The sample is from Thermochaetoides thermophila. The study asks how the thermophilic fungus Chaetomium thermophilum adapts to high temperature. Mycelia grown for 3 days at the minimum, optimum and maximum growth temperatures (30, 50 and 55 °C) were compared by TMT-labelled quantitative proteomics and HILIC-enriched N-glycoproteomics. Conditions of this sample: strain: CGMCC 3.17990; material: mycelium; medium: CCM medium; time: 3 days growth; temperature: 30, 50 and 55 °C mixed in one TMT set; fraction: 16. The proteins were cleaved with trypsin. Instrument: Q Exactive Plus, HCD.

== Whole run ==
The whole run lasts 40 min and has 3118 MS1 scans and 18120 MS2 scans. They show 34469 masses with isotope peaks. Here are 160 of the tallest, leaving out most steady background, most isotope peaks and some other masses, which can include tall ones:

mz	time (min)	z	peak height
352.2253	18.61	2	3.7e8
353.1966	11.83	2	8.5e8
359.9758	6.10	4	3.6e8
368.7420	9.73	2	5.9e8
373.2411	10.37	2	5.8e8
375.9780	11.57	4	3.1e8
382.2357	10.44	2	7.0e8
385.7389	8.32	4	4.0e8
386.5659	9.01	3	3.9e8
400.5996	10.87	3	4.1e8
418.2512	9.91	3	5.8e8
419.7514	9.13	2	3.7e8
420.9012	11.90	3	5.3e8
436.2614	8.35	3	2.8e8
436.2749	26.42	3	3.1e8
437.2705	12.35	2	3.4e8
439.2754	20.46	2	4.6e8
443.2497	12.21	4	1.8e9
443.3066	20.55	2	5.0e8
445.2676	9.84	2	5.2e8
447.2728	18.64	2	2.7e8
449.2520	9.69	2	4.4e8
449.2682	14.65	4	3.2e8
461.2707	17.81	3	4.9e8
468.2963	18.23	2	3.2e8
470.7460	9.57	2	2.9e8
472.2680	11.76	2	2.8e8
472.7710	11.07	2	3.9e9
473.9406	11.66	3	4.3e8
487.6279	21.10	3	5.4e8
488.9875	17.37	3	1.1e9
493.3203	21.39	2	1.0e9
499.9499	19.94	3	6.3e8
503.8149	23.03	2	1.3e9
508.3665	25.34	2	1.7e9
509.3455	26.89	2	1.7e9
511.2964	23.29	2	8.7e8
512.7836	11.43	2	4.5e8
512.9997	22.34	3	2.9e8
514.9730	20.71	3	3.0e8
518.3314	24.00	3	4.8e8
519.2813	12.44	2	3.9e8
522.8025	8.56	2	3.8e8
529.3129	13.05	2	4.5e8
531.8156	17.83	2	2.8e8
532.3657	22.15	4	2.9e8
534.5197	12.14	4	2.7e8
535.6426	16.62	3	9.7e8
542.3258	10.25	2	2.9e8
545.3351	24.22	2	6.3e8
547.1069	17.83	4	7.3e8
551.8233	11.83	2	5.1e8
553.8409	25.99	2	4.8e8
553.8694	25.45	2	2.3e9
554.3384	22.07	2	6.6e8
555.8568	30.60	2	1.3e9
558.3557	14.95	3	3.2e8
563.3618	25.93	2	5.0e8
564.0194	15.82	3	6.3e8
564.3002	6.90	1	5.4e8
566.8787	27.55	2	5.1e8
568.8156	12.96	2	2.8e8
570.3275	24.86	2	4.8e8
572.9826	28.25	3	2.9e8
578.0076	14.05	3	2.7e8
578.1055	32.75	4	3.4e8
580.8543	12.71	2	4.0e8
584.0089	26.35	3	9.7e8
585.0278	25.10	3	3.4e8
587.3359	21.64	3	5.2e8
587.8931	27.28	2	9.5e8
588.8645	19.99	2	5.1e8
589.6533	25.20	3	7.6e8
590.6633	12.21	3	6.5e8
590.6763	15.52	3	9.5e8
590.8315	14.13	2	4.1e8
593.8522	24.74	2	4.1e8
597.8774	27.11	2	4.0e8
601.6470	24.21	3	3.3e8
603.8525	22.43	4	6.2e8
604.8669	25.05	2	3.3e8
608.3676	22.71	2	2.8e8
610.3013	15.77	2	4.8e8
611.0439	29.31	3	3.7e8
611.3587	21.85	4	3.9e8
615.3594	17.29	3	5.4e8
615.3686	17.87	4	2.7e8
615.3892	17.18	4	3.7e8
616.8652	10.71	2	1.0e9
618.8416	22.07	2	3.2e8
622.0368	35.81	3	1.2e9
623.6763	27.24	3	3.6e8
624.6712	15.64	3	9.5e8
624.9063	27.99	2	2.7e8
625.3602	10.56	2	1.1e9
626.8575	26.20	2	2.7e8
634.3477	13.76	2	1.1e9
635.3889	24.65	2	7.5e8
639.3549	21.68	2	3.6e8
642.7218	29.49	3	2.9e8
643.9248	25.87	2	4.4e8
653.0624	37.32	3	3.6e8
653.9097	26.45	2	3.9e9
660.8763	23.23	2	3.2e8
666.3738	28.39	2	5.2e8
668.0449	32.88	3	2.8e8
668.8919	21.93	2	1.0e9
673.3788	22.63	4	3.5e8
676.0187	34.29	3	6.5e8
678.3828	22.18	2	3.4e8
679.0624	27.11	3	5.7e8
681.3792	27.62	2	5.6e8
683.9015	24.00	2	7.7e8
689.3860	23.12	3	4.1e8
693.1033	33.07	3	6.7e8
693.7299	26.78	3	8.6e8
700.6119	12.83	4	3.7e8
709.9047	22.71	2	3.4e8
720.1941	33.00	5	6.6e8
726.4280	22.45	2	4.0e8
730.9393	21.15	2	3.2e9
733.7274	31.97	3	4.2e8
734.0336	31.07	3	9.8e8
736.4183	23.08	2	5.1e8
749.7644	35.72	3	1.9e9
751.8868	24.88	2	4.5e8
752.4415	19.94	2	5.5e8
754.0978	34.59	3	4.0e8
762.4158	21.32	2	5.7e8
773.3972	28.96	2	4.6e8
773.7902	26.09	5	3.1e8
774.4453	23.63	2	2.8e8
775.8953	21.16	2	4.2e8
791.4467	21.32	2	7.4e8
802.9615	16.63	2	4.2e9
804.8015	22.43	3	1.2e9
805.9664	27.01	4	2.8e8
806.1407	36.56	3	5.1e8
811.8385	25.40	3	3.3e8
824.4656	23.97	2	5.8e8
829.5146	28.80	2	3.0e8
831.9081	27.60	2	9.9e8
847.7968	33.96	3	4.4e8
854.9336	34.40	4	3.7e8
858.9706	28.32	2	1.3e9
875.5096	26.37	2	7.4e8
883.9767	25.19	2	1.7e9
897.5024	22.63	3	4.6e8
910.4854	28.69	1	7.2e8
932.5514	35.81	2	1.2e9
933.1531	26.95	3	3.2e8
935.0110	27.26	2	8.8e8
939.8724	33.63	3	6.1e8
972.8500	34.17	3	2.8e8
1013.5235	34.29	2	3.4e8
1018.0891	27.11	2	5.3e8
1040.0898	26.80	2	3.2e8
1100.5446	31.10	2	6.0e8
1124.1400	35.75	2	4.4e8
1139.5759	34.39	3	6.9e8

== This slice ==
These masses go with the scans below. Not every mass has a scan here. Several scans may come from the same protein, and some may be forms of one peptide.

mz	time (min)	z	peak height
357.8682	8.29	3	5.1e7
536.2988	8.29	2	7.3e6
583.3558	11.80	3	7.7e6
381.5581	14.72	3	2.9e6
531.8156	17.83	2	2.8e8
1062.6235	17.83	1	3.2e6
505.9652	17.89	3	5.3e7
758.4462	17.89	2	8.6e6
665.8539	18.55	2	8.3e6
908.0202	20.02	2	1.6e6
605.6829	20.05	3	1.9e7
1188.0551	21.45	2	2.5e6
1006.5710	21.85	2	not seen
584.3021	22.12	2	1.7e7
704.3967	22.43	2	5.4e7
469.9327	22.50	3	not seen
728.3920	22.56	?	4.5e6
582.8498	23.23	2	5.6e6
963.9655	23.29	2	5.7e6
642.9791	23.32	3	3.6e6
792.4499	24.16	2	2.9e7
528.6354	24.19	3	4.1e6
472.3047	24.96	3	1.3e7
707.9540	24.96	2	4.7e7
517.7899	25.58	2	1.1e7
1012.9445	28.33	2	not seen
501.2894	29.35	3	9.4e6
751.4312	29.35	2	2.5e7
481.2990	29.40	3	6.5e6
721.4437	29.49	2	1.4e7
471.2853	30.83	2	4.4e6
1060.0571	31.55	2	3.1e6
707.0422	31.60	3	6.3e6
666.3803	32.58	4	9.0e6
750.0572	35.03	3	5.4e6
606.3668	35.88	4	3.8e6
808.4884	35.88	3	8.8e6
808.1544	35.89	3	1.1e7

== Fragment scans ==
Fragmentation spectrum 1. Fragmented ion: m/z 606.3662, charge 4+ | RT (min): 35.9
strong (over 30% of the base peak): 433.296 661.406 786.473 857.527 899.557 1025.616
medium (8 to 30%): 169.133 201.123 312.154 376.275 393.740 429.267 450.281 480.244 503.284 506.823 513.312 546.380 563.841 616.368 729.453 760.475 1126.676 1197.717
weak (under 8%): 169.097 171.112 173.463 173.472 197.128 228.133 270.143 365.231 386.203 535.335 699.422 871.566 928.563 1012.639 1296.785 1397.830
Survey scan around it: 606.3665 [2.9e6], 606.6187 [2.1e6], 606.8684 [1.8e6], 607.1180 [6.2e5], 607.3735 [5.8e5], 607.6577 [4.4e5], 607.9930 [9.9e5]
Fragment matches: 376.275 -> y1 | 433.296 -> y2 | 546.380 -> y3 | 661.406 -> y4 | 760.475 -> y5 | 857.527 -> y6 | 429.267 -> y6(2+) | 928.563 -> y7 | 1025.616 -> y8 | 513.312 -> y8(2+) | 563.841 -> y9(2+) | 503.284 -> b2 | 616.368 -> b3 | 729.453 -> b4 | 786.473 -> b5 | 899.557 -> b6 | 1012.639 -> b7 | 1126.676 -> b9 | 1197.717 -> b10 | 1296.785 -> b11 | 1397.830 -> b12 | 871.566 -> a6 | 169.097 -> internal-PA | 169.133 -> internal-PV-CO | 171.112 -> internal-LG | 197.128 -> internal-PV | 201.123 -> internal-VT | 228.133 -> internal-LGG | 270.143 -> internal-TPA | 312.154 -> internal-PVD | 480.244 -> internal-PAPVD
Proposed sequence: [TMT6plex]-IC[Carbamidomethyl]LLGLLGGAVTPAPVDIGK[TMT6plex] [99%]
Protein: Quinone oxidoreductase-like protein (CTHT_0051430, G0SDD8, Chaetomium thermophilum)

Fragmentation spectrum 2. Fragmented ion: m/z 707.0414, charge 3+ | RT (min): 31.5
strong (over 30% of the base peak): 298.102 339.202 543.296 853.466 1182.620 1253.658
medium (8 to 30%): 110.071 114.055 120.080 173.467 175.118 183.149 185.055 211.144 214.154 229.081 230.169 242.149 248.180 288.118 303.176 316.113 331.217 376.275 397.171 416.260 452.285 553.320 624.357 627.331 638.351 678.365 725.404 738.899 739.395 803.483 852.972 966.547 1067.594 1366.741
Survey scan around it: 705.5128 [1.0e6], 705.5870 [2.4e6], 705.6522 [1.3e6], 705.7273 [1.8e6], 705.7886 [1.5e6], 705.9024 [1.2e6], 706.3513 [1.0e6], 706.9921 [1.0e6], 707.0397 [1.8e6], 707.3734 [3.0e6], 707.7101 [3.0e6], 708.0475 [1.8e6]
Fragment matches: 175.118 -> y1 | 303.176 -> y2 | 416.260 -> y3 | 553.320 -> y4 | 624.357 -> y5 | 725.404 -> y6 | 853.466 -> y7 | 966.547 -> y8 | 1067.594 -> y9 | 1182.620 -> y10 | 1253.658 -> y11 | 627.331 -> y11(2+) | 1366.741 -> y12 | 852.972 -> y15(2+) | 114.055 -> b1 | 229.081 -> b2 | 316.113 -> b3 | 738.899 -> y13-H2O(2+) | 739.395 -> y13-NH3(2+) | 298.102 -> b3-H2O | 397.171 -> b4-H2O | 288.118 -> a3 | 183.149 -> internal-PL-CO | 211.144 -> internal-PL | 214.154 -> internal-LQ-CO | 242.149 -> internal-LQ | 339.202 -> internal-PLQ | 452.285 -> internal-PLQI | 638.351 -> internal-PLQIAD | 110.071 -> imm. H
Proposed sequence: [Acetyl]-ADSVPLQIADTIQTAHIQR [99%]
Protein: DUF1770 domain-containing protein (CTHT_0023070, G0S4P6, Chaetomium thermophilum)

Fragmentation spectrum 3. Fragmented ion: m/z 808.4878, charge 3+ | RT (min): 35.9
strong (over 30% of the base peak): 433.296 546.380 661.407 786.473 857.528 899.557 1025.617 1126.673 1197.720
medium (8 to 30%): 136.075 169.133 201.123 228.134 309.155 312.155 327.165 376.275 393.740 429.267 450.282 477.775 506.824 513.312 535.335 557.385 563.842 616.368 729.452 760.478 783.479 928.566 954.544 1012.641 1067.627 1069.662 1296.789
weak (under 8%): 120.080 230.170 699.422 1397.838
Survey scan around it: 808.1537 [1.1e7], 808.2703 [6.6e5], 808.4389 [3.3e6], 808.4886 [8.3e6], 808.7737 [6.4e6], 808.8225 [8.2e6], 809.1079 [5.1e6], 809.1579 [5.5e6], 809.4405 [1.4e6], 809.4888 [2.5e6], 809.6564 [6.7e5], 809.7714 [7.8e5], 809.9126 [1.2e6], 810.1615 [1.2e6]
Fragment matches: 376.275 -> y1 | 433.296 -> y2 | 546.380 -> y3 | 661.407 -> y4 | 760.478 -> y5 | 857.528 -> y6 | 429.267 -> y6(2+) | 928.566 -> y7 | 1025.617 -> y8 | 513.312 -> y8(2+) | 563.842 -> y9(2+) | 616.368 -> b3 | 729.452 -> b4 | 786.473 -> b5 | 899.557 -> b6 | 1012.641 -> b7 | 1069.662 -> b8 | 1197.720 -> b10 | 1296.789 -> b11 | 1397.838 -> b12 | 201.123 -> internal-VT | 228.134 -> internal-LGG | 312.155 -> internal-PVD | 230.170 -> tag ion
Proposed sequence: [TMT6plex]-IC[Carbamidomethyl]LLGLLGGAVTPAPVDIGK[TMT6plex] selected as M+1 [99%]
Protein: Quinone oxidoreductase-like protein (CTHT_0051430, G0SDD8, Chaetomium thermophilum)

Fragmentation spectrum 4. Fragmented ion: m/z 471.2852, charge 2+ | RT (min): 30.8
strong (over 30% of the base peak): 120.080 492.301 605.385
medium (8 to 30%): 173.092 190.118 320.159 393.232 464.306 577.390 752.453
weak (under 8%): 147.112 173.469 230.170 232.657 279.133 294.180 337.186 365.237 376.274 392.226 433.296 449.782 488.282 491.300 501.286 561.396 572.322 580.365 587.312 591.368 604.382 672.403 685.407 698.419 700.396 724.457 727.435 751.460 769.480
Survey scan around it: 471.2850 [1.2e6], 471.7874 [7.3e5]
Fragment matches: -
Proposed sequence: not identified

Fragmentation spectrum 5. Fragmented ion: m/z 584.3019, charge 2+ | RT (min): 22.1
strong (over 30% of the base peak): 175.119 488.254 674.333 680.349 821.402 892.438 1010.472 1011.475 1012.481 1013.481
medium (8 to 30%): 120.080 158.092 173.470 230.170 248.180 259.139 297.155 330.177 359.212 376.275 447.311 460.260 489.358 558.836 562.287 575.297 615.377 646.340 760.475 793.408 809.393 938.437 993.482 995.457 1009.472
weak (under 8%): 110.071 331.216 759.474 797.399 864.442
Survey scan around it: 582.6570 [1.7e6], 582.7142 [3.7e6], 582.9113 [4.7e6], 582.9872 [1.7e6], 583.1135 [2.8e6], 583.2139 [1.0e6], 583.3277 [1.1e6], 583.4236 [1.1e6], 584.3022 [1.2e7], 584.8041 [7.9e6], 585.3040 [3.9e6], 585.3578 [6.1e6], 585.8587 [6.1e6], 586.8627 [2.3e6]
Fragment matches: 175.119 -> y1 | 680.349 -> y5 | 809.393 -> y6 | 359.212 -> b1 | 488.254 -> b2 | 674.333 -> b3 | 821.402 -> b4 | 892.438 -> b5 | 993.482 -> b6 | 158.092 -> y1-NH3 | 259.139 -> y2-NH3 | 330.177 -> y3-NH3 | 331.216 -> a1 | 460.260 -> a2 | 646.340 -> a3 | 793.408 -> a4 | 864.442 -> a5 | 575.297 -> p-H2O(2+) | 120.080 -> imm. F | 230.170 -> tag ion
Proposed sequence: [TMT6plex]-EEWFATR [99%]
Protein: COX assembly mitochondrial protein (CTHT_0060600, G0SF29, Chaetomium thermophilum)

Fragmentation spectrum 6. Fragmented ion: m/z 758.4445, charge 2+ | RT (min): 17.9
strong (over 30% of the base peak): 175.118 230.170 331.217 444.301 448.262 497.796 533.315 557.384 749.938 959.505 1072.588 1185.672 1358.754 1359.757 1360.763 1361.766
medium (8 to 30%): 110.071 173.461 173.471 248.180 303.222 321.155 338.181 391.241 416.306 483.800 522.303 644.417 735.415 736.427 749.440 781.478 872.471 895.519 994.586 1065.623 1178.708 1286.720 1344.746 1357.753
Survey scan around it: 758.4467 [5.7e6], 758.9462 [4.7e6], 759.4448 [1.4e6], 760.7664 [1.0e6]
Fragment matches: 175.118 -> y1 | 338.181 -> y2 | 522.303 -> y4 | 735.415 -> y6 | 872.471 -> y7 | 959.505 -> y8 | 1072.588 -> y9 | 1185.672 -> y10 | 331.217 -> b1 | 444.301 -> b2 | 557.384 -> b3 | 644.417 -> b4 | 781.478 -> b5 | 391.241 -> b5(2+) | 895.519 -> b6 | 448.262 -> b6(2+) | 994.586 -> b7 | 497.796 -> b7(2+) | 1065.623 -> b8 | 533.315 -> b8(2+) | 1178.708 -> b9 | 321.155 -> y2-NH3 | 303.222 -> a1 | 416.306 -> a2 | 749.440 -> p-H2O(2+) | 749.938 -> p-NH3(2+) | 110.071 -> imm. H | 230.170 -> tag ion
Proposed sequence: [TMT6plex]-TILSHNVAIYR [99%]
Protein: NADH-cytochrome b5 reductase (CTHT_0022690, G0S4G1, Chaetomium thermophilum)

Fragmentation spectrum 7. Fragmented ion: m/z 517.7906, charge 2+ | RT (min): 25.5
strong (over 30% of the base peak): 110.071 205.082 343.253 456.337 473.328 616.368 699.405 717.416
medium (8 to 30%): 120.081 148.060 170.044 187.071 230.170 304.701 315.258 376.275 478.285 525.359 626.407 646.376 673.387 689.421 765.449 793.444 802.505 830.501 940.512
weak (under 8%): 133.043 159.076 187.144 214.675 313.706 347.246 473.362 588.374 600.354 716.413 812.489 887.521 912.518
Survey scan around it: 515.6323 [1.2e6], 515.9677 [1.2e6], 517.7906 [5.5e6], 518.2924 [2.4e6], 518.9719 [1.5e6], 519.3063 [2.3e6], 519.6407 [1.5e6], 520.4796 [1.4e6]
Fragment matches: 148.060 -> y1 | 205.082 -> y2 | 343.253 -> b1 | 456.337 -> b2 | 616.368 -> b3 | 717.416 -> b4 | 830.501 -> b5 | 887.521 -> b6 | 187.071 -> y2-H2O | 699.405 -> b4-H2O | 812.489 -> b5-H2O | 315.258 -> a1 | 588.374 -> a3 | 689.421 -> a4 | 802.505 -> a5 | 133.043 -> imm. C(cam) | 230.170 -> tag ion
Proposed sequence: [TMT6plex]-IIC[Carbamidomethyl]TIGE [99%]
Protein: Quinone oxidoreductase-like protein (CTHT_0051430, G0SDD8, Chaetomium thermophilum)

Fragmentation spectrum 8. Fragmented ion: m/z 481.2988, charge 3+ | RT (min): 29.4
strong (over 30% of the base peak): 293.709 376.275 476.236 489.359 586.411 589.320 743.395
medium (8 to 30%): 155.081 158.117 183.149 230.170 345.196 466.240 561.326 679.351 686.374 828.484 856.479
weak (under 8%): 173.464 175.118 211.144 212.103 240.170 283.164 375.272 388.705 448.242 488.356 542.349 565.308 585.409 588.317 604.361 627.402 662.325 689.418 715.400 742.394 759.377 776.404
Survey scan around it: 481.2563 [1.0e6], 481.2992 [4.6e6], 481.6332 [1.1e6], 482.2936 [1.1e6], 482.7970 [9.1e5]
Fragment matches: 376.275 -> y1 | 489.359 -> y2 | 586.411 -> y3 | 293.709 -> y3(2+) | 345.196 -> b1 | 476.236 -> b2 | 589.320 -> b3 | 686.374 -> b4 | 743.395 -> b5 | 856.479 -> b6 | 448.242 -> a2 | 561.326 -> a3 | 715.400 -> a5 | 828.484 -> a6 | 155.081 -> internal-PG | 183.149 -> internal-LP-CO | 211.144 -> internal-LP | 230.170 -> tag ion
Proposed sequence: [TMT6plex]-DMLPGLPIK[TMT6plex] [99%]
Protein: ATP-dependent RNA helicase (CTHT_0033080, G0S5I5, Chaetomium thermophilum)

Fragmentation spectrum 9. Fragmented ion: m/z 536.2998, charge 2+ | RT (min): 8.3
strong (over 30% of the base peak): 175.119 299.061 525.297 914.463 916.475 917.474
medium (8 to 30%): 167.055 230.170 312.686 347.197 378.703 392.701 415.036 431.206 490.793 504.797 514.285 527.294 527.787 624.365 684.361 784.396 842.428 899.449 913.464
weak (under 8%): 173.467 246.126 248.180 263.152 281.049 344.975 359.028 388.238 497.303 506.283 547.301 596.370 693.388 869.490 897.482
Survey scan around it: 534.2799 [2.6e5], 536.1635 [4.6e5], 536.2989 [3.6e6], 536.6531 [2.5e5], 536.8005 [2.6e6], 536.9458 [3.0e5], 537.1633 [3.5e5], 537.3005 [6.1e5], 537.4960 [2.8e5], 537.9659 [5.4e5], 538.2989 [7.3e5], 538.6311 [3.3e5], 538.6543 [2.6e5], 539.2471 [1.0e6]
Fragment matches: 175.119 -> y1 | 547.301 -> y4 | 684.361 -> y5 | 388.238 -> b2 | 525.297 -> b3 | 624.365 -> b4 | 312.686 -> b4(2+) | 784.396 -> b5 | 392.701 -> b5(2+) | 897.482 -> b6 | 431.206 -> y3-NH3 | 497.303 -> a3 | 596.370 -> a4 | 869.490 -> a6 | 527.294 -> p-H2O(2+) | 527.787 -> p-NH3(2+) | 230.170 -> tag ion
Proposed sequence: [TMT6plex]-GTHVC[Carbamidomethyl]LR [98%]
Protein: Uncharacterized protein (CTHT_0070380, G0SHK7, Chaetomium thermophilum)

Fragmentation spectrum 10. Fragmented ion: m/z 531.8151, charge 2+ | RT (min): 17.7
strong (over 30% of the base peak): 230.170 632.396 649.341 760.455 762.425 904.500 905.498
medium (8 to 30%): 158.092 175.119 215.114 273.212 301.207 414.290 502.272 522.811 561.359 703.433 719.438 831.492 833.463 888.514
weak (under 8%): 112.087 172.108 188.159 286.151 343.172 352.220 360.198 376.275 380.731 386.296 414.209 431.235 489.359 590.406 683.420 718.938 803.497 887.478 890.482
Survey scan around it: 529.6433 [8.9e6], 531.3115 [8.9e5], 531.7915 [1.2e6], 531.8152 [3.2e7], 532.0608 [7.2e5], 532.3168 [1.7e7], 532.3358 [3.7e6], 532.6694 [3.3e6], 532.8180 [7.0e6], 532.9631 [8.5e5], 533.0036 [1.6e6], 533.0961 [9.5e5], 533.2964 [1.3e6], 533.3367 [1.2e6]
Fragment matches: 175.119 -> y1 | 360.198 -> y4 | 431.235 -> y5 | 502.272 -> y6 | 649.341 -> y7 | 762.425 -> y8 | 301.207 -> b1 | 414.290 -> b2 | 561.359 -> b3 | 632.396 -> b4 | 703.433 -> b5 | 760.455 -> b6 | 831.492 -> b7 | 888.514 -> b8 | 158.092 -> y1-NH3 | 215.114 -> y2-NH3 | 286.151 -> y3-NH3 | 343.172 -> y4-NH3 | 414.209 -> y5-NH3 | 273.212 -> a1 | 386.296 -> a2 | 803.497 -> a7 | 522.811 -> p-H2O(2+) | 112.087 -> imm. R-NH3 | 230.170 -> tag ion
Proposed sequence: [TMT6plex]-AIFAAGAGR [99%]
Protein: ATP phosphoribosyltransferase (CTHT_0031930, G0S4W7, Chaetomium thermophilum)

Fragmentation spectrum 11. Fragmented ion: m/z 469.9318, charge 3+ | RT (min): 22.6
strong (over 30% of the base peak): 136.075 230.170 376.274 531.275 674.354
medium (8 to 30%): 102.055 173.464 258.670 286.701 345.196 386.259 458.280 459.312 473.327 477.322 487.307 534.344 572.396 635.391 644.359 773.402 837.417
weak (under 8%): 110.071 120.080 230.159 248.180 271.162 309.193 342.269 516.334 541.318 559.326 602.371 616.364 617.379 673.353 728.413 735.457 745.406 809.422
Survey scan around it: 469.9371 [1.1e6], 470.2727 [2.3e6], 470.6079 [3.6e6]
Fragment matches: 376.274 -> y1 | 477.322 -> y2 | 534.344 -> y3 | 635.391 -> y4 | 531.275 -> b2 | 644.359 -> b3 | 773.402 -> b4 | 459.312 -> y2-H2O | 230.159 -> y2-H2O(2+) | 516.334 -> y3-H2O | 258.670 -> y3-H2O(2+) | 617.379 -> y4-H2O | 309.193 -> y4-H2O(2+) | 616.364 -> a3 | 745.406 -> a4 | 102.055 -> imm. E | 230.170 -> tag ion
Proposed sequence: [TMT6plex]-WDIETGTK[TMT6plex] [99%]
Protein: G protein beta subunit-like protein (CTHT_0026600, G0S6L1, Chaetomium thermophilum)

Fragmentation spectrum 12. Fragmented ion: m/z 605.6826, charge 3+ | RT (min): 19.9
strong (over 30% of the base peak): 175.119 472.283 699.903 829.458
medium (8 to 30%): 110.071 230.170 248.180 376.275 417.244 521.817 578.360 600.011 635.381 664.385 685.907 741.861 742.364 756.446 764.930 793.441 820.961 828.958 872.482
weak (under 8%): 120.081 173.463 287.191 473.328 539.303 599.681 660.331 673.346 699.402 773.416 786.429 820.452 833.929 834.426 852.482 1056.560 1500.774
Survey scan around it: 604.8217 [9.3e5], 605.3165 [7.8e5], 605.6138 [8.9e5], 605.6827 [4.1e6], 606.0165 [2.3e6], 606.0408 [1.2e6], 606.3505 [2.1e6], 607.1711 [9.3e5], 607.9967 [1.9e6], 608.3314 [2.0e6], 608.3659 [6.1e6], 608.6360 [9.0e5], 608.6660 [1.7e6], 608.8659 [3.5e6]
Fragment matches: 175.119 -> y1 | 417.244 -> y3 | 660.331 -> y5 | 773.416 -> y6 | 872.482 -> y7 | 764.930 -> y11(2+) | 287.191 -> b1 | 472.283 -> b5(2+) | 521.817 -> b6(2+) | 578.360 -> b7(2+) | 635.381 -> b8(2+) | 699.903 -> b9(2+) | 756.446 -> b10(2+) | 820.961 -> b11(2+) | 599.681 -> p-H2O(3+) | 600.011 -> p-NH3(3+) | 230.170 -> tag ion
Proposed sequence: [TMT6plex]-GPSK[TMT6plex]DVLNEIER [99%]
Protein: T-complex protein 1 subunit gamma (CTHT_0002430, G0RZC0, Chaetomium thermophilum)

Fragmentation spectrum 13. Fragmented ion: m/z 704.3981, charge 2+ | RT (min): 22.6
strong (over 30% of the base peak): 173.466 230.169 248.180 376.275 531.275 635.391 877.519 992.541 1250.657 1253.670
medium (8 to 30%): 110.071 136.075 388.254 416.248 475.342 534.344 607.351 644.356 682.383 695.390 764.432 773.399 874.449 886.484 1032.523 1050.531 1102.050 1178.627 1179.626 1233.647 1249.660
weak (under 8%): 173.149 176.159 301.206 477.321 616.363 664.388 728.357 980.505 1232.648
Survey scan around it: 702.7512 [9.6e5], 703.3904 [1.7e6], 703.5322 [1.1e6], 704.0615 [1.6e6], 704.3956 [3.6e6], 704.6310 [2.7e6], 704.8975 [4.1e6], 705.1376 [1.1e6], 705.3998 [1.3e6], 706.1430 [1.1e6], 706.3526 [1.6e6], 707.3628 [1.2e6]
The same neutral mass as scan 11, in a different charge state and at about the same time. Recurring here: that scan's b2, b3, b4, y1, y2, y3 and y4.
Fragment matches: 376.275 -> y1 | 477.321 -> y2 | 534.344 -> y3 | 635.391 -> y4 | 764.432 -> y5 | 877.519 -> y6 | 992.541 -> y7 | 416.248 -> b1 | 531.275 -> b2 | 644.356 -> b3 | 773.399 -> b4 | 874.449 -> b5 | 1032.523 -> b7 | 388.254 -> a1 | 616.363 -> a3 | 695.390 -> p-H2O(2+) | 230.169 -> tag ion
Proposed sequence: [TMT6plex]-WDIETGTK[TMT6plex] [99%]
Protein: G protein beta subunit-like protein (CTHT_0026600, G0S6L1, Chaetomium thermophilum)

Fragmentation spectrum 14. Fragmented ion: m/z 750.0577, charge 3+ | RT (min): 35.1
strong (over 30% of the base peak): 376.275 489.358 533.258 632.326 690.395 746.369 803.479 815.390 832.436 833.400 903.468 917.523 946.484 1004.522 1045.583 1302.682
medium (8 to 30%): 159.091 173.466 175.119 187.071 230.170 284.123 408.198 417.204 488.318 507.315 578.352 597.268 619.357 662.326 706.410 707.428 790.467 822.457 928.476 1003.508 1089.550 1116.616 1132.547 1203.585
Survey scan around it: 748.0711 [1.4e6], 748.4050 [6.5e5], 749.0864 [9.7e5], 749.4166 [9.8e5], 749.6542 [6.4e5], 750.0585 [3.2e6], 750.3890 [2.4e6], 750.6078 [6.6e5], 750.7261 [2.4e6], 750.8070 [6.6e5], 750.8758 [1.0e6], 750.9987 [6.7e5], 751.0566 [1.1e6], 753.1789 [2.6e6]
Fragment matches: 175.119 -> y1 | 488.318 -> y4 | 619.357 -> y5 | 690.395 -> y6 | 803.479 -> y7 | 917.523 -> y8 | 1045.583 -> y9 | 1116.616 -> y10 | 1302.682 -> y12 | 533.258 -> b3 | 632.326 -> b4 | 746.369 -> b5 | 833.400 -> b6 | 946.484 -> b7 | 1003.508 -> b8 | 1132.547 -> b9 | 1203.585 -> b10 | 815.390 -> b6-H2O | 928.476 -> b7-H2O | 187.071 -> internal-GE | 230.170 -> tag ion
Proposed sequence: [TMT6plex]-MGDVNSLGEAQNIAMSLLR [99%]
Protein: J domain-containing protein (CTHT_0070140, G0SHI5, Chaetomium thermophilum)

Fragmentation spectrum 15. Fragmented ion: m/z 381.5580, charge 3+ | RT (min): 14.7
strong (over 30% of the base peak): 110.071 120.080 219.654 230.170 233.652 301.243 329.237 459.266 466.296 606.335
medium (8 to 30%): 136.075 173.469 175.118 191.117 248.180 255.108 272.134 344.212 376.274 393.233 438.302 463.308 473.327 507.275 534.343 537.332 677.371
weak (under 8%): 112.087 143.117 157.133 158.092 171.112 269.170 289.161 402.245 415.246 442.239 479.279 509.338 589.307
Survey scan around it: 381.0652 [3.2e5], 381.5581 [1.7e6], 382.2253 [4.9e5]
Fragment matches: 175.118 -> y1 | 289.161 -> y2 | 402.245 -> y3 | 459.266 -> y4 | 606.335 -> y5 | 677.371 -> y6 | 329.237 -> b1 | 466.296 -> b2 | 233.652 -> b2(2+) | 537.332 -> b3 | 269.170 -> b3(2+) | 158.092 -> y1-NH3 | 272.134 -> y2-NH3 | 442.239 -> y4-NH3 | 589.307 -> y5-NH3 | 301.243 -> a1 | 438.302 -> a2 | 509.338 -> a3 | 143.117 -> internal-GL-CO | 171.112 -> internal-GL | 110.071 -> imm. H | 112.087 -> imm. R-NH3 | 120.080 -> imm. F | 230.170 -> tag ion
Proposed sequence: [TMT6plex]-VHAFGLNR [99%]
Protein: Quinone oxidoreductase-like protein (CTHT_0051430, G0SDD8, Chaetomium thermophilum)

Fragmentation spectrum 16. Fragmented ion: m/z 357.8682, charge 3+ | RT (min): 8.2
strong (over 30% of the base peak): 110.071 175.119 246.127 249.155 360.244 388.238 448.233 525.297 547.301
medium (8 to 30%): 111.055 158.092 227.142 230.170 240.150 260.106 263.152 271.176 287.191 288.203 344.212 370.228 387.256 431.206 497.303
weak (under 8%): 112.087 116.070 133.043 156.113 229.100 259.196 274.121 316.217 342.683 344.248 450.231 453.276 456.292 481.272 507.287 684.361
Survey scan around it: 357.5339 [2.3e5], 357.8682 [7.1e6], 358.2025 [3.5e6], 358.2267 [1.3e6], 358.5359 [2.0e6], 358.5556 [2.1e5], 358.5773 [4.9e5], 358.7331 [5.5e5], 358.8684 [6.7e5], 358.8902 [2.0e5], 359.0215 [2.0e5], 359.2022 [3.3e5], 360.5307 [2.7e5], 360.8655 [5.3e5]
Same neutral mass as scan 9, at another charge and at about the same time. The peaks in common include scan 9's b2, b3, y1, y4 and y5.
Fragment matches: 175.119 -> y1 | 288.203 -> y2 | 448.233 -> y3 | 547.301 -> y4 | 684.361 -> y5 | 342.683 -> y5(2+) | 287.191 -> b1 | 388.238 -> b2 | 525.297 -> b3 | 263.152 -> b3(2+) | 158.092 -> y1-NH3 | 271.176 -> y2-NH3 | 431.206 -> y3-NH3 | 370.228 -> b2-H2O | 507.287 -> b3-H2O | 259.196 -> a1 | 360.244 -> a2 | 497.303 -> a3 | 246.127 -> internal-C[Carbamidomethyl]L-CO | 260.106 -> internal-VC[Carbamidomethyl] | 274.121 -> internal-C[Carbamidomethyl]L | 110.071 -> imm. H | 112.087 -> imm. R-NH3 | 133.043 -> imm. C(cam) | 230.170 -> tag ion
Proposed sequence: [TMT6plex]-GTHVC[Carbamidomethyl]LR [99%]
Protein: Uncharacterized protein (CTHT_0070380, G0SHK7, Chaetomium thermophilum)

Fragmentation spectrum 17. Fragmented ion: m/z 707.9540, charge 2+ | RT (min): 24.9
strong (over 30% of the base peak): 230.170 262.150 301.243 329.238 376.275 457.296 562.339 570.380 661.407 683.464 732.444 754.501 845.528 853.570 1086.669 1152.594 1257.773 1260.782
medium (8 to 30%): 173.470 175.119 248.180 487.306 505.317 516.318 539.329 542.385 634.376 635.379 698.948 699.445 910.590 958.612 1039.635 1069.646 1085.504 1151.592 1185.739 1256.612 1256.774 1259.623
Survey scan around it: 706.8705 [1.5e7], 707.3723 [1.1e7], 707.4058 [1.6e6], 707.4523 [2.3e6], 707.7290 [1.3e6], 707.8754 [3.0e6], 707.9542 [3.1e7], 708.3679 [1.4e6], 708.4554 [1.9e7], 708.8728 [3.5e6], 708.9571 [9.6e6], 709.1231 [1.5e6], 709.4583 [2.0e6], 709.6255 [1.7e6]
Fragment matches: 376.275 -> y1 | 505.317 -> y2 | 562.339 -> y3 | 661.407 -> y4 | 732.444 -> y5 | 845.528 -> y6 | 958.612 -> y7 | 1086.669 -> y8 | 329.238 -> b1 | 457.296 -> b2 | 570.380 -> b3 | 683.464 -> b4 | 754.501 -> b5 | 853.570 -> b6 | 910.590 -> b7 | 1039.635 -> b8 | 487.306 -> y2-H2O | 1069.646 -> y8-NH3 | 301.243 -> a1 | 542.385 -> a3 | 698.948 -> p-H2O(2+) | 699.445 -> p-NH3(2+) | 230.170 -> tag ion
Proposed sequence: [TMT6plex]-VQLLAVGEK[TMT6plex] [99%]
Protein: Putative translation initiation factor (CTHT_0066060, G0SGE7, Chaetomium thermophilum)

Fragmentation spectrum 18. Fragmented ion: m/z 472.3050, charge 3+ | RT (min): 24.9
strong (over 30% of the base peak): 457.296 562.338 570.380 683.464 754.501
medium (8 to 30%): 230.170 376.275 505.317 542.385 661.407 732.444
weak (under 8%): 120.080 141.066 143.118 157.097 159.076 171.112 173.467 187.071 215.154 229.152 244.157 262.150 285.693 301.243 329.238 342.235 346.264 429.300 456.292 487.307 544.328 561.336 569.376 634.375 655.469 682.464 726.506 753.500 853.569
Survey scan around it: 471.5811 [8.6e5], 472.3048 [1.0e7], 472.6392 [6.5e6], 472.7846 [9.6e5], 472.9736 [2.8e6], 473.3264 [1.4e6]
Same neutral mass as scan 17, in a different charge state and at about the same time. Shared peaks include scan 17's b4, b5, b6, y1, y2, y3, y4 and y5.
Fragment matches: 376.275 -> y1 | 505.317 -> y2 | 562.338 -> y3 | 661.407 -> y4 | 732.444 -> y5 | 329.238 -> b1 | 457.296 -> b2 | 570.380 -> b3 | 683.464 -> b4 | 754.501 -> b5 | 853.569 -> b6 | 487.307 -> y2-H2O | 244.157 -> y2-H2O(2+) | 544.328 -> y3-H2O | 301.243 -> a1 | 429.300 -> a2 | 542.385 -> a3 | 655.469 -> a4 | 726.506 -> a5 | 143.118 -> internal-AV-CO | 157.097 -> internal-VG | 159.076 -> internal-GE-CO | 171.112 -> internal-AV | 187.071 -> internal-GE | 230.170 -> tag ion
Proposed sequence: [TMT6plex]-VQLLAVGEK[TMT6plex] [99%]
Protein: Putative translation initiation factor (CTHT_0066060, G0SGE7, Chaetomium thermophilum)

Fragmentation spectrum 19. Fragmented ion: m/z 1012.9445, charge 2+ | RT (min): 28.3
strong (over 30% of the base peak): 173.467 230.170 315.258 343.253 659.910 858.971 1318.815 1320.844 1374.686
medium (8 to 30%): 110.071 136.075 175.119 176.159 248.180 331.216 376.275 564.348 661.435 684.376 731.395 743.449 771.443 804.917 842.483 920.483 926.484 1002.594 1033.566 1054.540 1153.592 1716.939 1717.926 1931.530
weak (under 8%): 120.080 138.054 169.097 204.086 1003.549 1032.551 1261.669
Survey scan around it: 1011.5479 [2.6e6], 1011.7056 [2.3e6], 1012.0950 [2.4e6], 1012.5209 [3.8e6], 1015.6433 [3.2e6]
Fragment matches: -
Proposed sequence: unassigned

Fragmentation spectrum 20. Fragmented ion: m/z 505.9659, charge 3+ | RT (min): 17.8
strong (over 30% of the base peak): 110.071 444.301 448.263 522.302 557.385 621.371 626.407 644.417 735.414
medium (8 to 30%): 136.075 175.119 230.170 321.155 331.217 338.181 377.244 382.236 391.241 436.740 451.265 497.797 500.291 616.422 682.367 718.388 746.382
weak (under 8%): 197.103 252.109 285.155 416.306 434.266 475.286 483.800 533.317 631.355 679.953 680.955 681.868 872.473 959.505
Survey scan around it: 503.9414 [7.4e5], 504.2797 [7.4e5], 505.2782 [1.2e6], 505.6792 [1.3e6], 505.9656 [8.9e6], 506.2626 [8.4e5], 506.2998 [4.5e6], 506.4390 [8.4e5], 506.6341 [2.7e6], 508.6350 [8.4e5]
The same neutral mass as scan 6, in a different charge state and at about the same time. Recurring here: that scan's b7(2+), b8(2+), y1, y2, y4, y6, y7 and y8.
Fragment matches: 175.119 -> y1 | 338.181 -> y2 | 451.265 -> y3 | 522.302 -> y4 | 621.371 -> y5 | 735.414 -> y6 | 872.473 -> y7 | 436.740 -> y7(2+) | 959.505 -> y8 | 331.217 -> b1 | 444.301 -> b2 | 557.385 -> b3 | 644.417 -> b4 | 391.241 -> b5(2+) | 448.263 -> b6(2+) | 497.797 -> b7(2+) | 533.317 -> b8(2+) | 321.155 -> y2-NH3 | 718.388 -> y6-NH3 | 626.407 -> b4-H2O | 382.236 -> b5-H2O(2+) | 416.306 -> a2 | 616.422 -> a4 | 500.291 -> p-NH3(3+) | 252.109 -> internal-HN | 285.155 -> internal-NVA | 110.071 -> imm. H | 136.075 -> imm. Y | 230.170 -> tag ion
Proposed sequence: [TMT6plex]-TILSHNVAIYR [99%]
Protein: NADH-cytochrome b5 reductase (CTHT_0022690, G0S4G1, Chaetomium thermophilum)

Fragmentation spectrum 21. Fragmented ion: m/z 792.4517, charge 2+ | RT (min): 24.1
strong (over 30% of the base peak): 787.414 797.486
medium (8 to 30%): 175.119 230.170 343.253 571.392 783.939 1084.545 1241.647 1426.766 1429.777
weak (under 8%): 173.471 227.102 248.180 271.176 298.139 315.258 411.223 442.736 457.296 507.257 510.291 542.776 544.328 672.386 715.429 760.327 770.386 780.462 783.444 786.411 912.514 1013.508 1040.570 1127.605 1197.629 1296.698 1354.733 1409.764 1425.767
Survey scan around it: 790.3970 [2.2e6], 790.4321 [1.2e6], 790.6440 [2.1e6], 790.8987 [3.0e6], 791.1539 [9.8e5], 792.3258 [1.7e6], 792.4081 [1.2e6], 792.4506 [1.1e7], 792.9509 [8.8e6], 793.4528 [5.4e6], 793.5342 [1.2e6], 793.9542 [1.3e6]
Fragment matches: 175.119 -> y1 | 571.392 -> y5 | 797.486 -> y7 | 912.514 -> y8 | 1040.570 -> y9 | 1127.605 -> y10 | 1241.647 -> y11 | 343.253 -> b1 | 457.296 -> b2 | 544.328 -> b3 | 672.386 -> b4 | 787.414 -> b5 | 1013.508 -> b7 | 1084.545 -> b8 | 1197.629 -> b9 | 1296.698 -> b10 | 271.176 -> y2-NH3 | 780.462 -> y7-NH3 | 770.386 -> b5-NH3 | 315.258 -> a1 | 783.444 -> p-H2O(2+) | 783.939 -> p-NH3(2+) | 227.102 -> internal-PE | 298.139 -> internal-PEA | 411.223 -> internal-PEAL | 510.291 -> internal-PEALV | 230.170 -> tag ion
Proposed sequence: [TMT6plex]-LNSQDPEALVLR [99%]
Protein: J domain-containing protein (CTHT_0070140, G0SHI5, Chaetomium thermophilum)

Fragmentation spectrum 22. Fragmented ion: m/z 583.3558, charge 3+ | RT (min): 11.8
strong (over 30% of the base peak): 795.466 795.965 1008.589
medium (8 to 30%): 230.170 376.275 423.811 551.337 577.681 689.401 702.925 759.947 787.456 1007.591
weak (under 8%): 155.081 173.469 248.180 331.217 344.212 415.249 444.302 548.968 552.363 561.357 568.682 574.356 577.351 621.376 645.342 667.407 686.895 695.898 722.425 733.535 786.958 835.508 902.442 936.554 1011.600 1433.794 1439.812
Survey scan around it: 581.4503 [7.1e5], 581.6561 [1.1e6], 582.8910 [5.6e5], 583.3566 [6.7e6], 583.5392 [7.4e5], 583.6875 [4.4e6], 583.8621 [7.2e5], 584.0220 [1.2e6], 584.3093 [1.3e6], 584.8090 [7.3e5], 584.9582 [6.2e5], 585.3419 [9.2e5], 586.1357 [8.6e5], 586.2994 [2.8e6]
Fragment matches: 376.275 -> y1 | 733.535 -> y2 | 423.811 -> y3(2+) | 552.363 -> y5(2+) | 667.407 -> y7(2+) | 702.925 -> y8(2+) | 344.212 -> b1 | 415.249 -> b2 | 645.342 -> b4 | 902.442 -> b6 | 686.895 -> b8(2+) | 577.351 -> p-H2O(3+) | 577.681 -> p-NH3(3+) | 230.170 -> tag ion
Proposed sequence: [TMT6plex]-NATEQEIK[TMT6plex]K[TMT6plex] [60%]; else [TMT6plex]-NATEQELK[TMT6plex]K[TMT6plex] [40%]
Protein: J domain-containing protein (CTHT_0070140, G0SHI5, Chaetomium thermophilum)

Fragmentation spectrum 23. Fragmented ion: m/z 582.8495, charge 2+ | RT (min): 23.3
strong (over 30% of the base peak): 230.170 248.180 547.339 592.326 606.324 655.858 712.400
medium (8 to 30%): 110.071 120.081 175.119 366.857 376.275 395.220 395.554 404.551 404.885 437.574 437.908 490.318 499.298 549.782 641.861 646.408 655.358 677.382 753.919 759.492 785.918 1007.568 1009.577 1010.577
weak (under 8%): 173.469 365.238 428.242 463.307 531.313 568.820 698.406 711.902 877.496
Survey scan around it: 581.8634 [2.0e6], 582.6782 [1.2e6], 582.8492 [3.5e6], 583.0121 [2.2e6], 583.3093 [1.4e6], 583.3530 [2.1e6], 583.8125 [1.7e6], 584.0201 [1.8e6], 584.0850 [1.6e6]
Fragment matches: 175.119 -> y1 | 677.382 -> b4 | 877.496 -> b6 | 531.313 -> b3-H2O | 120.081 -> imm. F | 230.170 -> tag ion
Proposed sequence: [TMT6plex]-TFAQLSLR [90%]
Protein: RNA polymerase II transcription factor B 73 kDa subunit-like protein (CTHT_0001260, G0RZ08, Chaetomium thermophilum)

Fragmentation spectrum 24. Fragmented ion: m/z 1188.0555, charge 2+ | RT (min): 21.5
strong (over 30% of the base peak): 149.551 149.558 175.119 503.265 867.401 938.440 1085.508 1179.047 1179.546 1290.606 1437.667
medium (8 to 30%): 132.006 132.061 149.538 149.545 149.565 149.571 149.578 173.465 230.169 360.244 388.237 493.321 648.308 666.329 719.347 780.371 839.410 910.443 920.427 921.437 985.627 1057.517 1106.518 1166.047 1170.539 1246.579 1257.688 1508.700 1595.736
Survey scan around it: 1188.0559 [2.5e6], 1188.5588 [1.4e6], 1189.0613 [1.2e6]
Fragment matches: 175.119 -> y1 | 648.308 -> y5 | 719.347 -> y6 | 921.437 -> y8 | 1106.518 -> y10 | 1290.606 -> y12 | 1437.667 -> y13 | 1508.700 -> y14 | 1595.736 -> y15 | 388.237 -> b2 | 503.265 -> b3 | 666.329 -> b4 | 780.371 -> b5 | 867.401 -> b6 | 938.440 -> b7 | 1085.508 -> b8 | 920.427 -> b7-H2O | 360.244 -> a2 | 839.410 -> a6 | 910.443 -> a7 | 1057.517 -> a8 | 1179.047 -> p-H2O(2+) | 1179.546 -> p-NH3(2+) | 230.169 -> tag ion
Proposed sequence: [TMT6plex]-GTDYNSAFPSGQTTAATWDR [99%]
Protein: Beta-glucosidase cel3A (CTHT_0022080, G0S404, Chaetomium thermophilum)

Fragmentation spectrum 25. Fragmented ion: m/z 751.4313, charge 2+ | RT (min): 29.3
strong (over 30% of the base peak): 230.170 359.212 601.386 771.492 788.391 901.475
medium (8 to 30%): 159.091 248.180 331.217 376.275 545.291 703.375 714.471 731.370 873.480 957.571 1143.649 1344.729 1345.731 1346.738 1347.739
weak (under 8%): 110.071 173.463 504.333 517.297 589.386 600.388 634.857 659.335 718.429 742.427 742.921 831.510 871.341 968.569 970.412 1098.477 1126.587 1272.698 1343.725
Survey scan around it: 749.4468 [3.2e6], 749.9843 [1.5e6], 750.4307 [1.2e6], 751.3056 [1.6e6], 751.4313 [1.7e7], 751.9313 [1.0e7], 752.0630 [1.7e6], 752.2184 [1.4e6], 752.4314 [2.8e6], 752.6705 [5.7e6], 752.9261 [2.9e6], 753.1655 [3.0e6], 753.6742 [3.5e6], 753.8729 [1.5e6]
Fragment matches: 376.275 -> y1 | 504.333 -> y2 | 601.386 -> y3 | 714.471 -> y4 | 771.492 -> y5 | 957.571 -> y6 | 1143.649 -> y7 | 359.212 -> b1 | 545.291 -> b2 | 731.370 -> b3 | 788.391 -> b4 | 901.475 -> b5 | 1126.587 -> b7 | 331.217 -> a1 | 517.297 -> a2 | 703.375 -> a3 | 873.480 -> a5 | 742.427 -> p-H2O(2+) | 742.921 -> p-NH3(2+) | 159.091 -> imm. W | 230.170 -> tag ion
Proposed sequence: [TMT6plex]-EWWGLPQK[TMT6plex] [99%]
Protein: COX assembly mitochondrial protein (CTHT_0060600, G0SF29, Chaetomium thermophilum)

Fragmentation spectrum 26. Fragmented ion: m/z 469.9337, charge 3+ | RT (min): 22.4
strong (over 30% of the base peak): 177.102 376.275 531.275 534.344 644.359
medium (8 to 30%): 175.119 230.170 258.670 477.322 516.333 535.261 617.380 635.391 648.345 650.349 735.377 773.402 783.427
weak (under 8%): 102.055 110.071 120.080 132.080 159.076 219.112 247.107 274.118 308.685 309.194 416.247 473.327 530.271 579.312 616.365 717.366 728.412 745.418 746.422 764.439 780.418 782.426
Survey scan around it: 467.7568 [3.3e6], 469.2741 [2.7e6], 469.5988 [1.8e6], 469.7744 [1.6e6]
Same neutral mass as scan 13, in a different charge state and at about the same time. The peaks in common include that scan's b2, b3, b4, y1, y2, y3, y4 and y5.
Fragment matches: 376.275 -> y1 | 477.322 -> y2 | 534.344 -> y3 | 635.391 -> y4 | 764.439 -> y5 | 416.247 -> b1 | 531.275 -> b2 | 644.359 -> b3 | 773.402 -> b4 | 516.333 -> y3-H2O | 258.670 -> y3-H2O(2+) | 617.380 -> y4-H2O | 309.194 -> y4-H2O(2+) | 746.422 -> y5-H2O | 616.365 -> a3 | 159.076 -> internal-TG | 102.055 -> imm. E | 230.170 -> tag ion
Proposed sequence: [TMT6plex]-WDIETGTK[TMT6plex] [99%]
Protein: G protein beta subunit-like protein (CTHT_0026600, G0S6L1, Chaetomium thermophilum)

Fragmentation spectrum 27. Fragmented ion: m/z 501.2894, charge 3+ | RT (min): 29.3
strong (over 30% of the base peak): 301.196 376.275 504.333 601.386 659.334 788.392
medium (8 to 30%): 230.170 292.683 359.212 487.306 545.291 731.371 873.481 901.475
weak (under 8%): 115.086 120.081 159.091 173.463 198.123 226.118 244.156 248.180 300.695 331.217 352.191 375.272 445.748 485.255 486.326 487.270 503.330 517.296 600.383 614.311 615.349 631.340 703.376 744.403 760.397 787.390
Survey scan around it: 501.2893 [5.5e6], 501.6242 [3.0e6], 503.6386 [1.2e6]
Same neutral mass as scan 25, at another charge and at about the same time. Shared peaks include that scan's b1, b2, b3, b4, b5, y1, y2 and y3.
Fragment matches: 376.275 -> y1 | 504.333 -> y2 | 601.386 -> y3 | 301.196 -> y3(2+) | 359.212 -> b1 | 545.291 -> b2 | 731.371 -> b3 | 788.392 -> b4 | 901.475 -> b5 | 486.326 -> y2-H2O | 487.306 -> y2-NH3 | 244.156 -> y2-NH3(2+) | 292.683 -> y3-NH3(2+) | 331.217 -> a1 | 517.296 -> a2 | 703.376 -> a3 | 760.397 -> a4 | 873.481 -> a5 | 198.123 -> internal-PQ-CO | 226.118 -> internal-PQ | 159.091 -> imm. W | 230.170 -> tag ion
Proposed sequence: [TMT6plex]-EWWGLPQK[TMT6plex] [99%]
Protein: COX assembly mitochondrial protein (CTHT_0060600, G0SF29, Chaetomium thermophilum)

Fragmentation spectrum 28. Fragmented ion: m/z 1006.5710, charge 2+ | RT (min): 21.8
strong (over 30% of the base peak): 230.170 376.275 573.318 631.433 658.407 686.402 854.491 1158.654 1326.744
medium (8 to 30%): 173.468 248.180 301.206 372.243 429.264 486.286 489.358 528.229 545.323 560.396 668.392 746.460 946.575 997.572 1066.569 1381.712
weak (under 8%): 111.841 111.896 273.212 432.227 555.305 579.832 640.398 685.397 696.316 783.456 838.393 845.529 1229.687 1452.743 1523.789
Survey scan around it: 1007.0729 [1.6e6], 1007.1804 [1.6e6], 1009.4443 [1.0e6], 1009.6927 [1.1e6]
Fragment matches: 376.275 -> y1 | 489.358 -> y2 | 560.396 -> y3 | 631.433 -> y4 | 746.460 -> y5 | 845.529 -> y6 | 946.575 -> y7 | 1158.654 -> y9 | 579.832 -> y9(2+) | 1229.687 -> y10 | 1326.744 -> y11 | 301.206 -> b1 | 372.243 -> b2 | 429.264 -> b3 | 486.286 -> b4 | 573.318 -> b5 | 686.402 -> b6 | 783.456 -> b7 | 854.491 -> b8 | 1066.569 -> b10 | 1381.712 -> b13 | 1452.743 -> b14 | 1523.789 -> b15 | 555.305 -> b5-H2O | 668.392 -> b6-H2O | 273.212 -> a1 | 545.323 -> a5 | 658.407 -> a6 | 997.572 -> p-H2O(2+) | 528.229 -> internal-PDTVD | 230.170 -> tag ion
Proposed sequence: [TMT6plex]-AAGGSIPAPDTVDAAIK[TMT6plex] [99%]
Protein: Type 2C protein phosphatase-like protein (CTHT_0005940, G0RY99, Chaetomium thermophilum)

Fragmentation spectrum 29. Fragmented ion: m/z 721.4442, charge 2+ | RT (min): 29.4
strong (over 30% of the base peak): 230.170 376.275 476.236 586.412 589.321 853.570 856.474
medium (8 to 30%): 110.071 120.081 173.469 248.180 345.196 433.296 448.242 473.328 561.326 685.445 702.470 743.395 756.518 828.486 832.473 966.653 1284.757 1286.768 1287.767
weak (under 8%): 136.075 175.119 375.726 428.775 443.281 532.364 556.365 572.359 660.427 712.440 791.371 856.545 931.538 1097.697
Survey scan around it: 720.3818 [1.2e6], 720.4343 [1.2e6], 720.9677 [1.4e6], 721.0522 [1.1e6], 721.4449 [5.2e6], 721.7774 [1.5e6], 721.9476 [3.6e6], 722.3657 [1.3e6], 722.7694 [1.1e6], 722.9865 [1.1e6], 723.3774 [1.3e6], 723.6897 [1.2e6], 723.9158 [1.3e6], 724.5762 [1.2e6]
Same neutral mass as scan 8, in a different charge state and at about the same time. Recurring here: scan 8's b1, b2, b3, b5, b6, y1 and y3.
Fragment matches: 376.275 -> y1 | 586.412 -> y3 | 756.518 -> y5 | 853.570 -> y6 | 966.653 -> y7 | 1097.697 -> y8 | 345.196 -> b1 | 476.236 -> b2 | 589.321 -> b3 | 743.395 -> b5 | 856.474 -> b6 | 448.242 -> a2 | 561.326 -> a3 | 828.486 -> a6 | 712.440 -> p-H2O(2+) | 230.170 -> tag ion
Proposed sequence: [TMT6plex]-DMLPGLPIK[TMT6plex] [99%]
Protein: ATP-dependent RNA helicase (CTHT_0033080, G0S5I5, Chaetomium thermophilum)

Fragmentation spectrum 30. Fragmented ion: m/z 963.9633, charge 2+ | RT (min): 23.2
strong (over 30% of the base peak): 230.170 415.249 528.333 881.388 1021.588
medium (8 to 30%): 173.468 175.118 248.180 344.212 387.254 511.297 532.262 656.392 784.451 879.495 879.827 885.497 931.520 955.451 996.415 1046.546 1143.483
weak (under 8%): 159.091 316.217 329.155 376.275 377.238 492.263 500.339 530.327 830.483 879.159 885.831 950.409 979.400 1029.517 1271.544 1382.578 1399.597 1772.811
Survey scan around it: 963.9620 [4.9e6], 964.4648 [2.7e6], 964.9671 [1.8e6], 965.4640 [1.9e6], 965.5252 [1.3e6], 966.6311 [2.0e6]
Fragment matches: 175.118 -> y1 | 532.262 -> y4 | 881.388 -> y7 | 996.415 -> y8 | 1143.483 -> y9 | 1271.544 -> y10 | 1399.597 -> y11 | 344.212 -> b1 | 415.249 -> b2 | 528.333 -> b3 | 656.392 -> b4 | 784.451 -> b5 | 931.520 -> b6 | 1046.546 -> b7 | 329.155 -> y3-NH3 | 1382.578 -> y11-NH3 | 1029.517 -> b7-NH3 | 316.217 -> a1 | 387.254 -> a2 | 500.339 -> a3 | 955.451 -> p-NH3(2+) | 159.091 -> imm. W | 230.170 -> tag ion
Proposed sequence: [TMT6plex]-NAIQQFN[Deamidated]GYEWNGR [99%]
Protein: RRM domain-containing protein (CTHT_0048550, G0SB16, Chaetomium thermophilum)

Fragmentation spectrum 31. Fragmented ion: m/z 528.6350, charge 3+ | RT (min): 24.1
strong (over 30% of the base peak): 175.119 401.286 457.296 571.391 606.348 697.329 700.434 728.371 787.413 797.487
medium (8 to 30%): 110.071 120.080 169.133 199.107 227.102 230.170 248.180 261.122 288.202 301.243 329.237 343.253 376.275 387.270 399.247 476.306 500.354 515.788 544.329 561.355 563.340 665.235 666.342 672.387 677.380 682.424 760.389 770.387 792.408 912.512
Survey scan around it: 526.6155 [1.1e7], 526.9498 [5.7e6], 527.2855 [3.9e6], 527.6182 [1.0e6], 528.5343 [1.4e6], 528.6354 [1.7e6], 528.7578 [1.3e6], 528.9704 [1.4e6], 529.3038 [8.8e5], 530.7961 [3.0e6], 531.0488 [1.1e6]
The same neutral mass as scan 21, in a different charge state and at about the same time. Recurring here: scan 21's b2, b3, b4, b5, y1, y5, y7 and y8.
Fragment matches: 175.119 -> y1 | 288.202 -> y2 | 387.270 -> y3 | 500.354 -> y4 | 571.391 -> y5 | 700.434 -> y6 | 797.487 -> y7 | 399.247 -> y7(2+) | 912.512 -> y8 | 343.253 -> b1 | 457.296 -> b2 | 544.329 -> b3 | 672.387 -> b4 | 787.413 -> b5 | 682.424 -> y6-H2O | 770.387 -> b5-NH3 | 199.107 -> internal-PE-CO | 227.102 -> internal-PE | 230.170 -> tag ion
Proposed sequence: [TMT6plex]-LNSQDPEALVLR [99%]
Protein: J domain-containing protein (CTHT_0070140, G0SHI5, Chaetomium thermophilum)

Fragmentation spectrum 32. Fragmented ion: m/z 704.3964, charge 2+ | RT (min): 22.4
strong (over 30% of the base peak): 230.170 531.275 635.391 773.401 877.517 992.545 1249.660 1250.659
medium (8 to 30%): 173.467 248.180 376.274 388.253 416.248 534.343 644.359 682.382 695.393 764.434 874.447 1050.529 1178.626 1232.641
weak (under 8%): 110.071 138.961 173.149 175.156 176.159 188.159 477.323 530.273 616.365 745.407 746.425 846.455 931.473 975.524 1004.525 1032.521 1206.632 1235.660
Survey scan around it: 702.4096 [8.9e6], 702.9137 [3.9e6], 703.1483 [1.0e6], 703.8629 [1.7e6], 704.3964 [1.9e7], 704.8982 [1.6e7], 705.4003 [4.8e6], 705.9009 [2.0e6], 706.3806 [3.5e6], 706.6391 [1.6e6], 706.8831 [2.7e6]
The same neutral mass as scan 26, at another charge and at about the same time. Shared peaks include that scan's b2, b3, b4, y1, y2, y3, y4 and y5.
Fragment matches: 376.274 -> y1 | 477.323 -> y2 | 534.343 -> y3 | 635.391 -> y4 | 764.434 -> y5 | 877.517 -> y6 | 992.545 -> y7 | 416.248 -> b1 | 531.275 -> b2 | 644.359 -> b3 | 773.401 -> b4 | 874.447 -> b5 | 931.473 -> b6 | 1032.521 -> b7 | 746.425 -> y5-H2O | 975.524 -> y7-NH3 | 388.253 -> a1 | 616.365 -> a3 | 745.407 -> a4 | 846.455 -> a5 | 1004.525 -> a7 | 695.393 -> p-H2O(2+) | 230.170 -> tag ion
Proposed sequence: [TMT6plex]-WDIETGTK[TMT6plex] [99%]
Protein: G protein beta subunit-like protein (CTHT_0026600, G0S6L1, Chaetomium thermophilum)

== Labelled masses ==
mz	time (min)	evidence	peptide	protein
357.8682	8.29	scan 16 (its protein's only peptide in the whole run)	[TMT6plex]-GTHVC[Carbamidomethyl]LR	Uncharacterized protein (G0SHK7) (rests on one peptide)
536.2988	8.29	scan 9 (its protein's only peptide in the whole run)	[TMT6plex]-GTHVC[Carbamidomethyl]LR	Uncharacterized protein (G0SHK7) (rests on one peptide)
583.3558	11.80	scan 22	[TMT6plex]-NATEQEIK[TMT6plex]K[TMT6plex] (I or L uncertain)	J domain-containing protein (G0SHI5)
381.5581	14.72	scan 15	[TMT6plex]-VHAFGLNR	Quinone oxidoreductase-like protein (G0SDD8)
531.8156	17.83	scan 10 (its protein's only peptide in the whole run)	[TMT6plex]-AIFAAGAGR	ATP phosphoribosyltransferase (G0S4W7) (rests on one peptide)
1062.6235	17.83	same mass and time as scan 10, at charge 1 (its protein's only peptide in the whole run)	[TMT6plex]-AIFAAGAGR	ATP phosphoribosyltransferase (G0S4W7) (rests on one peptide)
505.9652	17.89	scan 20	[TMT6plex]-TILSHNVAIYR	NADH-cytochrome b5 reductase (G0S4G1)
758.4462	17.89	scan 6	[TMT6plex]-TILSHNVAIYR	NADH-cytochrome b5 reductase (G0S4G1)
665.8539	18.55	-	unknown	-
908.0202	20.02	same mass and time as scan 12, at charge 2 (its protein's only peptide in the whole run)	[TMT6plex]-GPSK[TMT6plex]DVLNEIER	T-complex protein 1 subunit gamma (G0RZC0) (rests on one peptide)
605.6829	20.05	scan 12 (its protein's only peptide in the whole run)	[TMT6plex]-GPSK[TMT6plex]DVLNEIER	T-complex protein 1 subunit gamma (G0RZC0) (rests on one peptide)
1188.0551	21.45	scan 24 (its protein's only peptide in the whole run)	[TMT6plex]-GTDYNSAFPSGQTTAATWDR	Beta-glucosidase cel3A (G0S404) (rests on one peptide)
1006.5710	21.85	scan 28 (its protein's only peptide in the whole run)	[TMT6plex]-AAGGSIPAPDTVDAAIK[TMT6plex]	Type 2C protein phosphatase-like protein (G0RY99) (rests on one peptide)
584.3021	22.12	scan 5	[TMT6plex]-EEWFATR	COX assembly mitochondrial protein (G0SF29)
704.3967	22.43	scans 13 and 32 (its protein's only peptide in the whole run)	[TMT6plex]-WDIETGTK[TMT6plex]	G protein beta subunit-like protein (G0S6L1) (rests on one peptide)
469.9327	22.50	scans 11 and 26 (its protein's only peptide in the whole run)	[TMT6plex]-WDIETGTK[TMT6plex]	G protein beta subunit-like protein (G0S6L1) (rests on one peptide)
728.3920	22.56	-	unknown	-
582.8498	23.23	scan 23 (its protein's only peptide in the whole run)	[TMT6plex]-TFAQLSLR	RNA polymerase II transcription factor B 73 kDa subunit-like protein (G0RZ08) (rests on one peptide)
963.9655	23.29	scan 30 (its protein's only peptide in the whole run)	[TMT6plex]-NAIQQFN[Deamidated]GYEWNGR	RRM domain-containing protein (G0SB16) (rests on one peptide)
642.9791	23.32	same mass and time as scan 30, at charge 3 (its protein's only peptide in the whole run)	[TMT6plex]-NAIQQFN[Deamidated]GYEWNGR	RRM domain-containing protein (G0SB16) (rests on one peptide)
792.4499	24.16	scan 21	[TMT6plex]-LNSQDPEALVLR	J domain-containing protein (G0SHI5)
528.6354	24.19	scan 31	[TMT6plex]-LNSQDPEALVLR	J domain-containing protein (G0SHI5)
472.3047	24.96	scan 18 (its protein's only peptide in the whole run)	[TMT6plex]-VQLLAVGEK[TMT6plex]	Putative translation initiation factor (G0SGE7) (rests on one peptide)
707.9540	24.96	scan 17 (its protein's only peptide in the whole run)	[TMT6plex]-VQLLAVGEK[TMT6plex]	Putative translation initiation factor (G0SGE7) (rests on one peptide)
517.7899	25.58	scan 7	[TMT6plex]-IIC[Carbamidomethyl]TIGE	Quinone oxidoreductase-like protein (G0SDD8)
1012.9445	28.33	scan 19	unknown	-
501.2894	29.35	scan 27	[TMT6plex]-EWWGLPQK[TMT6plex]	COX assembly mitochondrial protein (G0SF29)
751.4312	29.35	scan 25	[TMT6plex]-EWWGLPQK[TMT6plex]	COX assembly mitochondrial protein (G0SF29)
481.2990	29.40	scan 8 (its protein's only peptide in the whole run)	[TMT6plex]-DMLPGLPIK[TMT6plex]	ATP-dependent RNA helicase (G0S5I5) (rests on one peptide)
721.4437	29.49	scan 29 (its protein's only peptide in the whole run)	[TMT6plex]-DMLPGLPIK[TMT6plex]	ATP-dependent RNA helicase (G0S5I5) (rests on one peptide)
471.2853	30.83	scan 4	unknown	-
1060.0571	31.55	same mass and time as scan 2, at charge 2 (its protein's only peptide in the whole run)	[Acetyl]-ADSVPLQIADTIQTAHIQR	DUF1770 domain-containing protein (G0S4P6) (rests on one peptide)
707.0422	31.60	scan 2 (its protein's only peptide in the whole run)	[Acetyl]-ADSVPLQIADTIQTAHIQR	DUF1770 domain-containing protein (G0S4P6) (rests on one peptide)
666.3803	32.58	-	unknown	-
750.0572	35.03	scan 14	[TMT6plex]-MGDVNSLGEAQNIAMSLLR	J domain-containing protein (G0SHI5)
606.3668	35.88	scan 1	[TMT6plex]-IC[Carbamidomethyl]LLGLLGGAVTPAPVDIGK[TMT6plex]	Quinone oxidoreductase-like protein (G0SDD8)
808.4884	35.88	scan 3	[TMT6plex]-IC[Carbamidomethyl]LLGLLGGAVTPAPVDIGK[TMT6plex] selected as M+1	Quinone oxidoreductase-like protein (G0SDD8)
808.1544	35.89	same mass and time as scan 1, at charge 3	[TMT6plex]-IC[Carbamidomethyl]LLGLLGGAVTPAPVDIGK[TMT6plex]	Quinone oxidoreductase-like protein (G0SDD8)

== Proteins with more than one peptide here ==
- Scans 1, 3, 7 and 15: 3 peptides of Quinone oxidoreductase-like protein (CTHT_0051430, G0SDD8, Chaetomium thermophilum). These scans cover residues 131-138, 352-371 and 440-446 of its 446 residues.
- Scans 5, 25 and 27: 2 peptides of COX assembly mitochondrial protein (CTHT_0060600, G0SF29, Chaetomium thermophilum). These scans cover residues 97-103 and 126-133 of its 165 residues.
- Scans 14, 21, 22 and 31: 3 peptides of J domain-containing protein (CTHT_0070140, G0SHI5, Chaetomium thermophilum). These scans cover residues 546-576 and 752-760 of its 877 residues.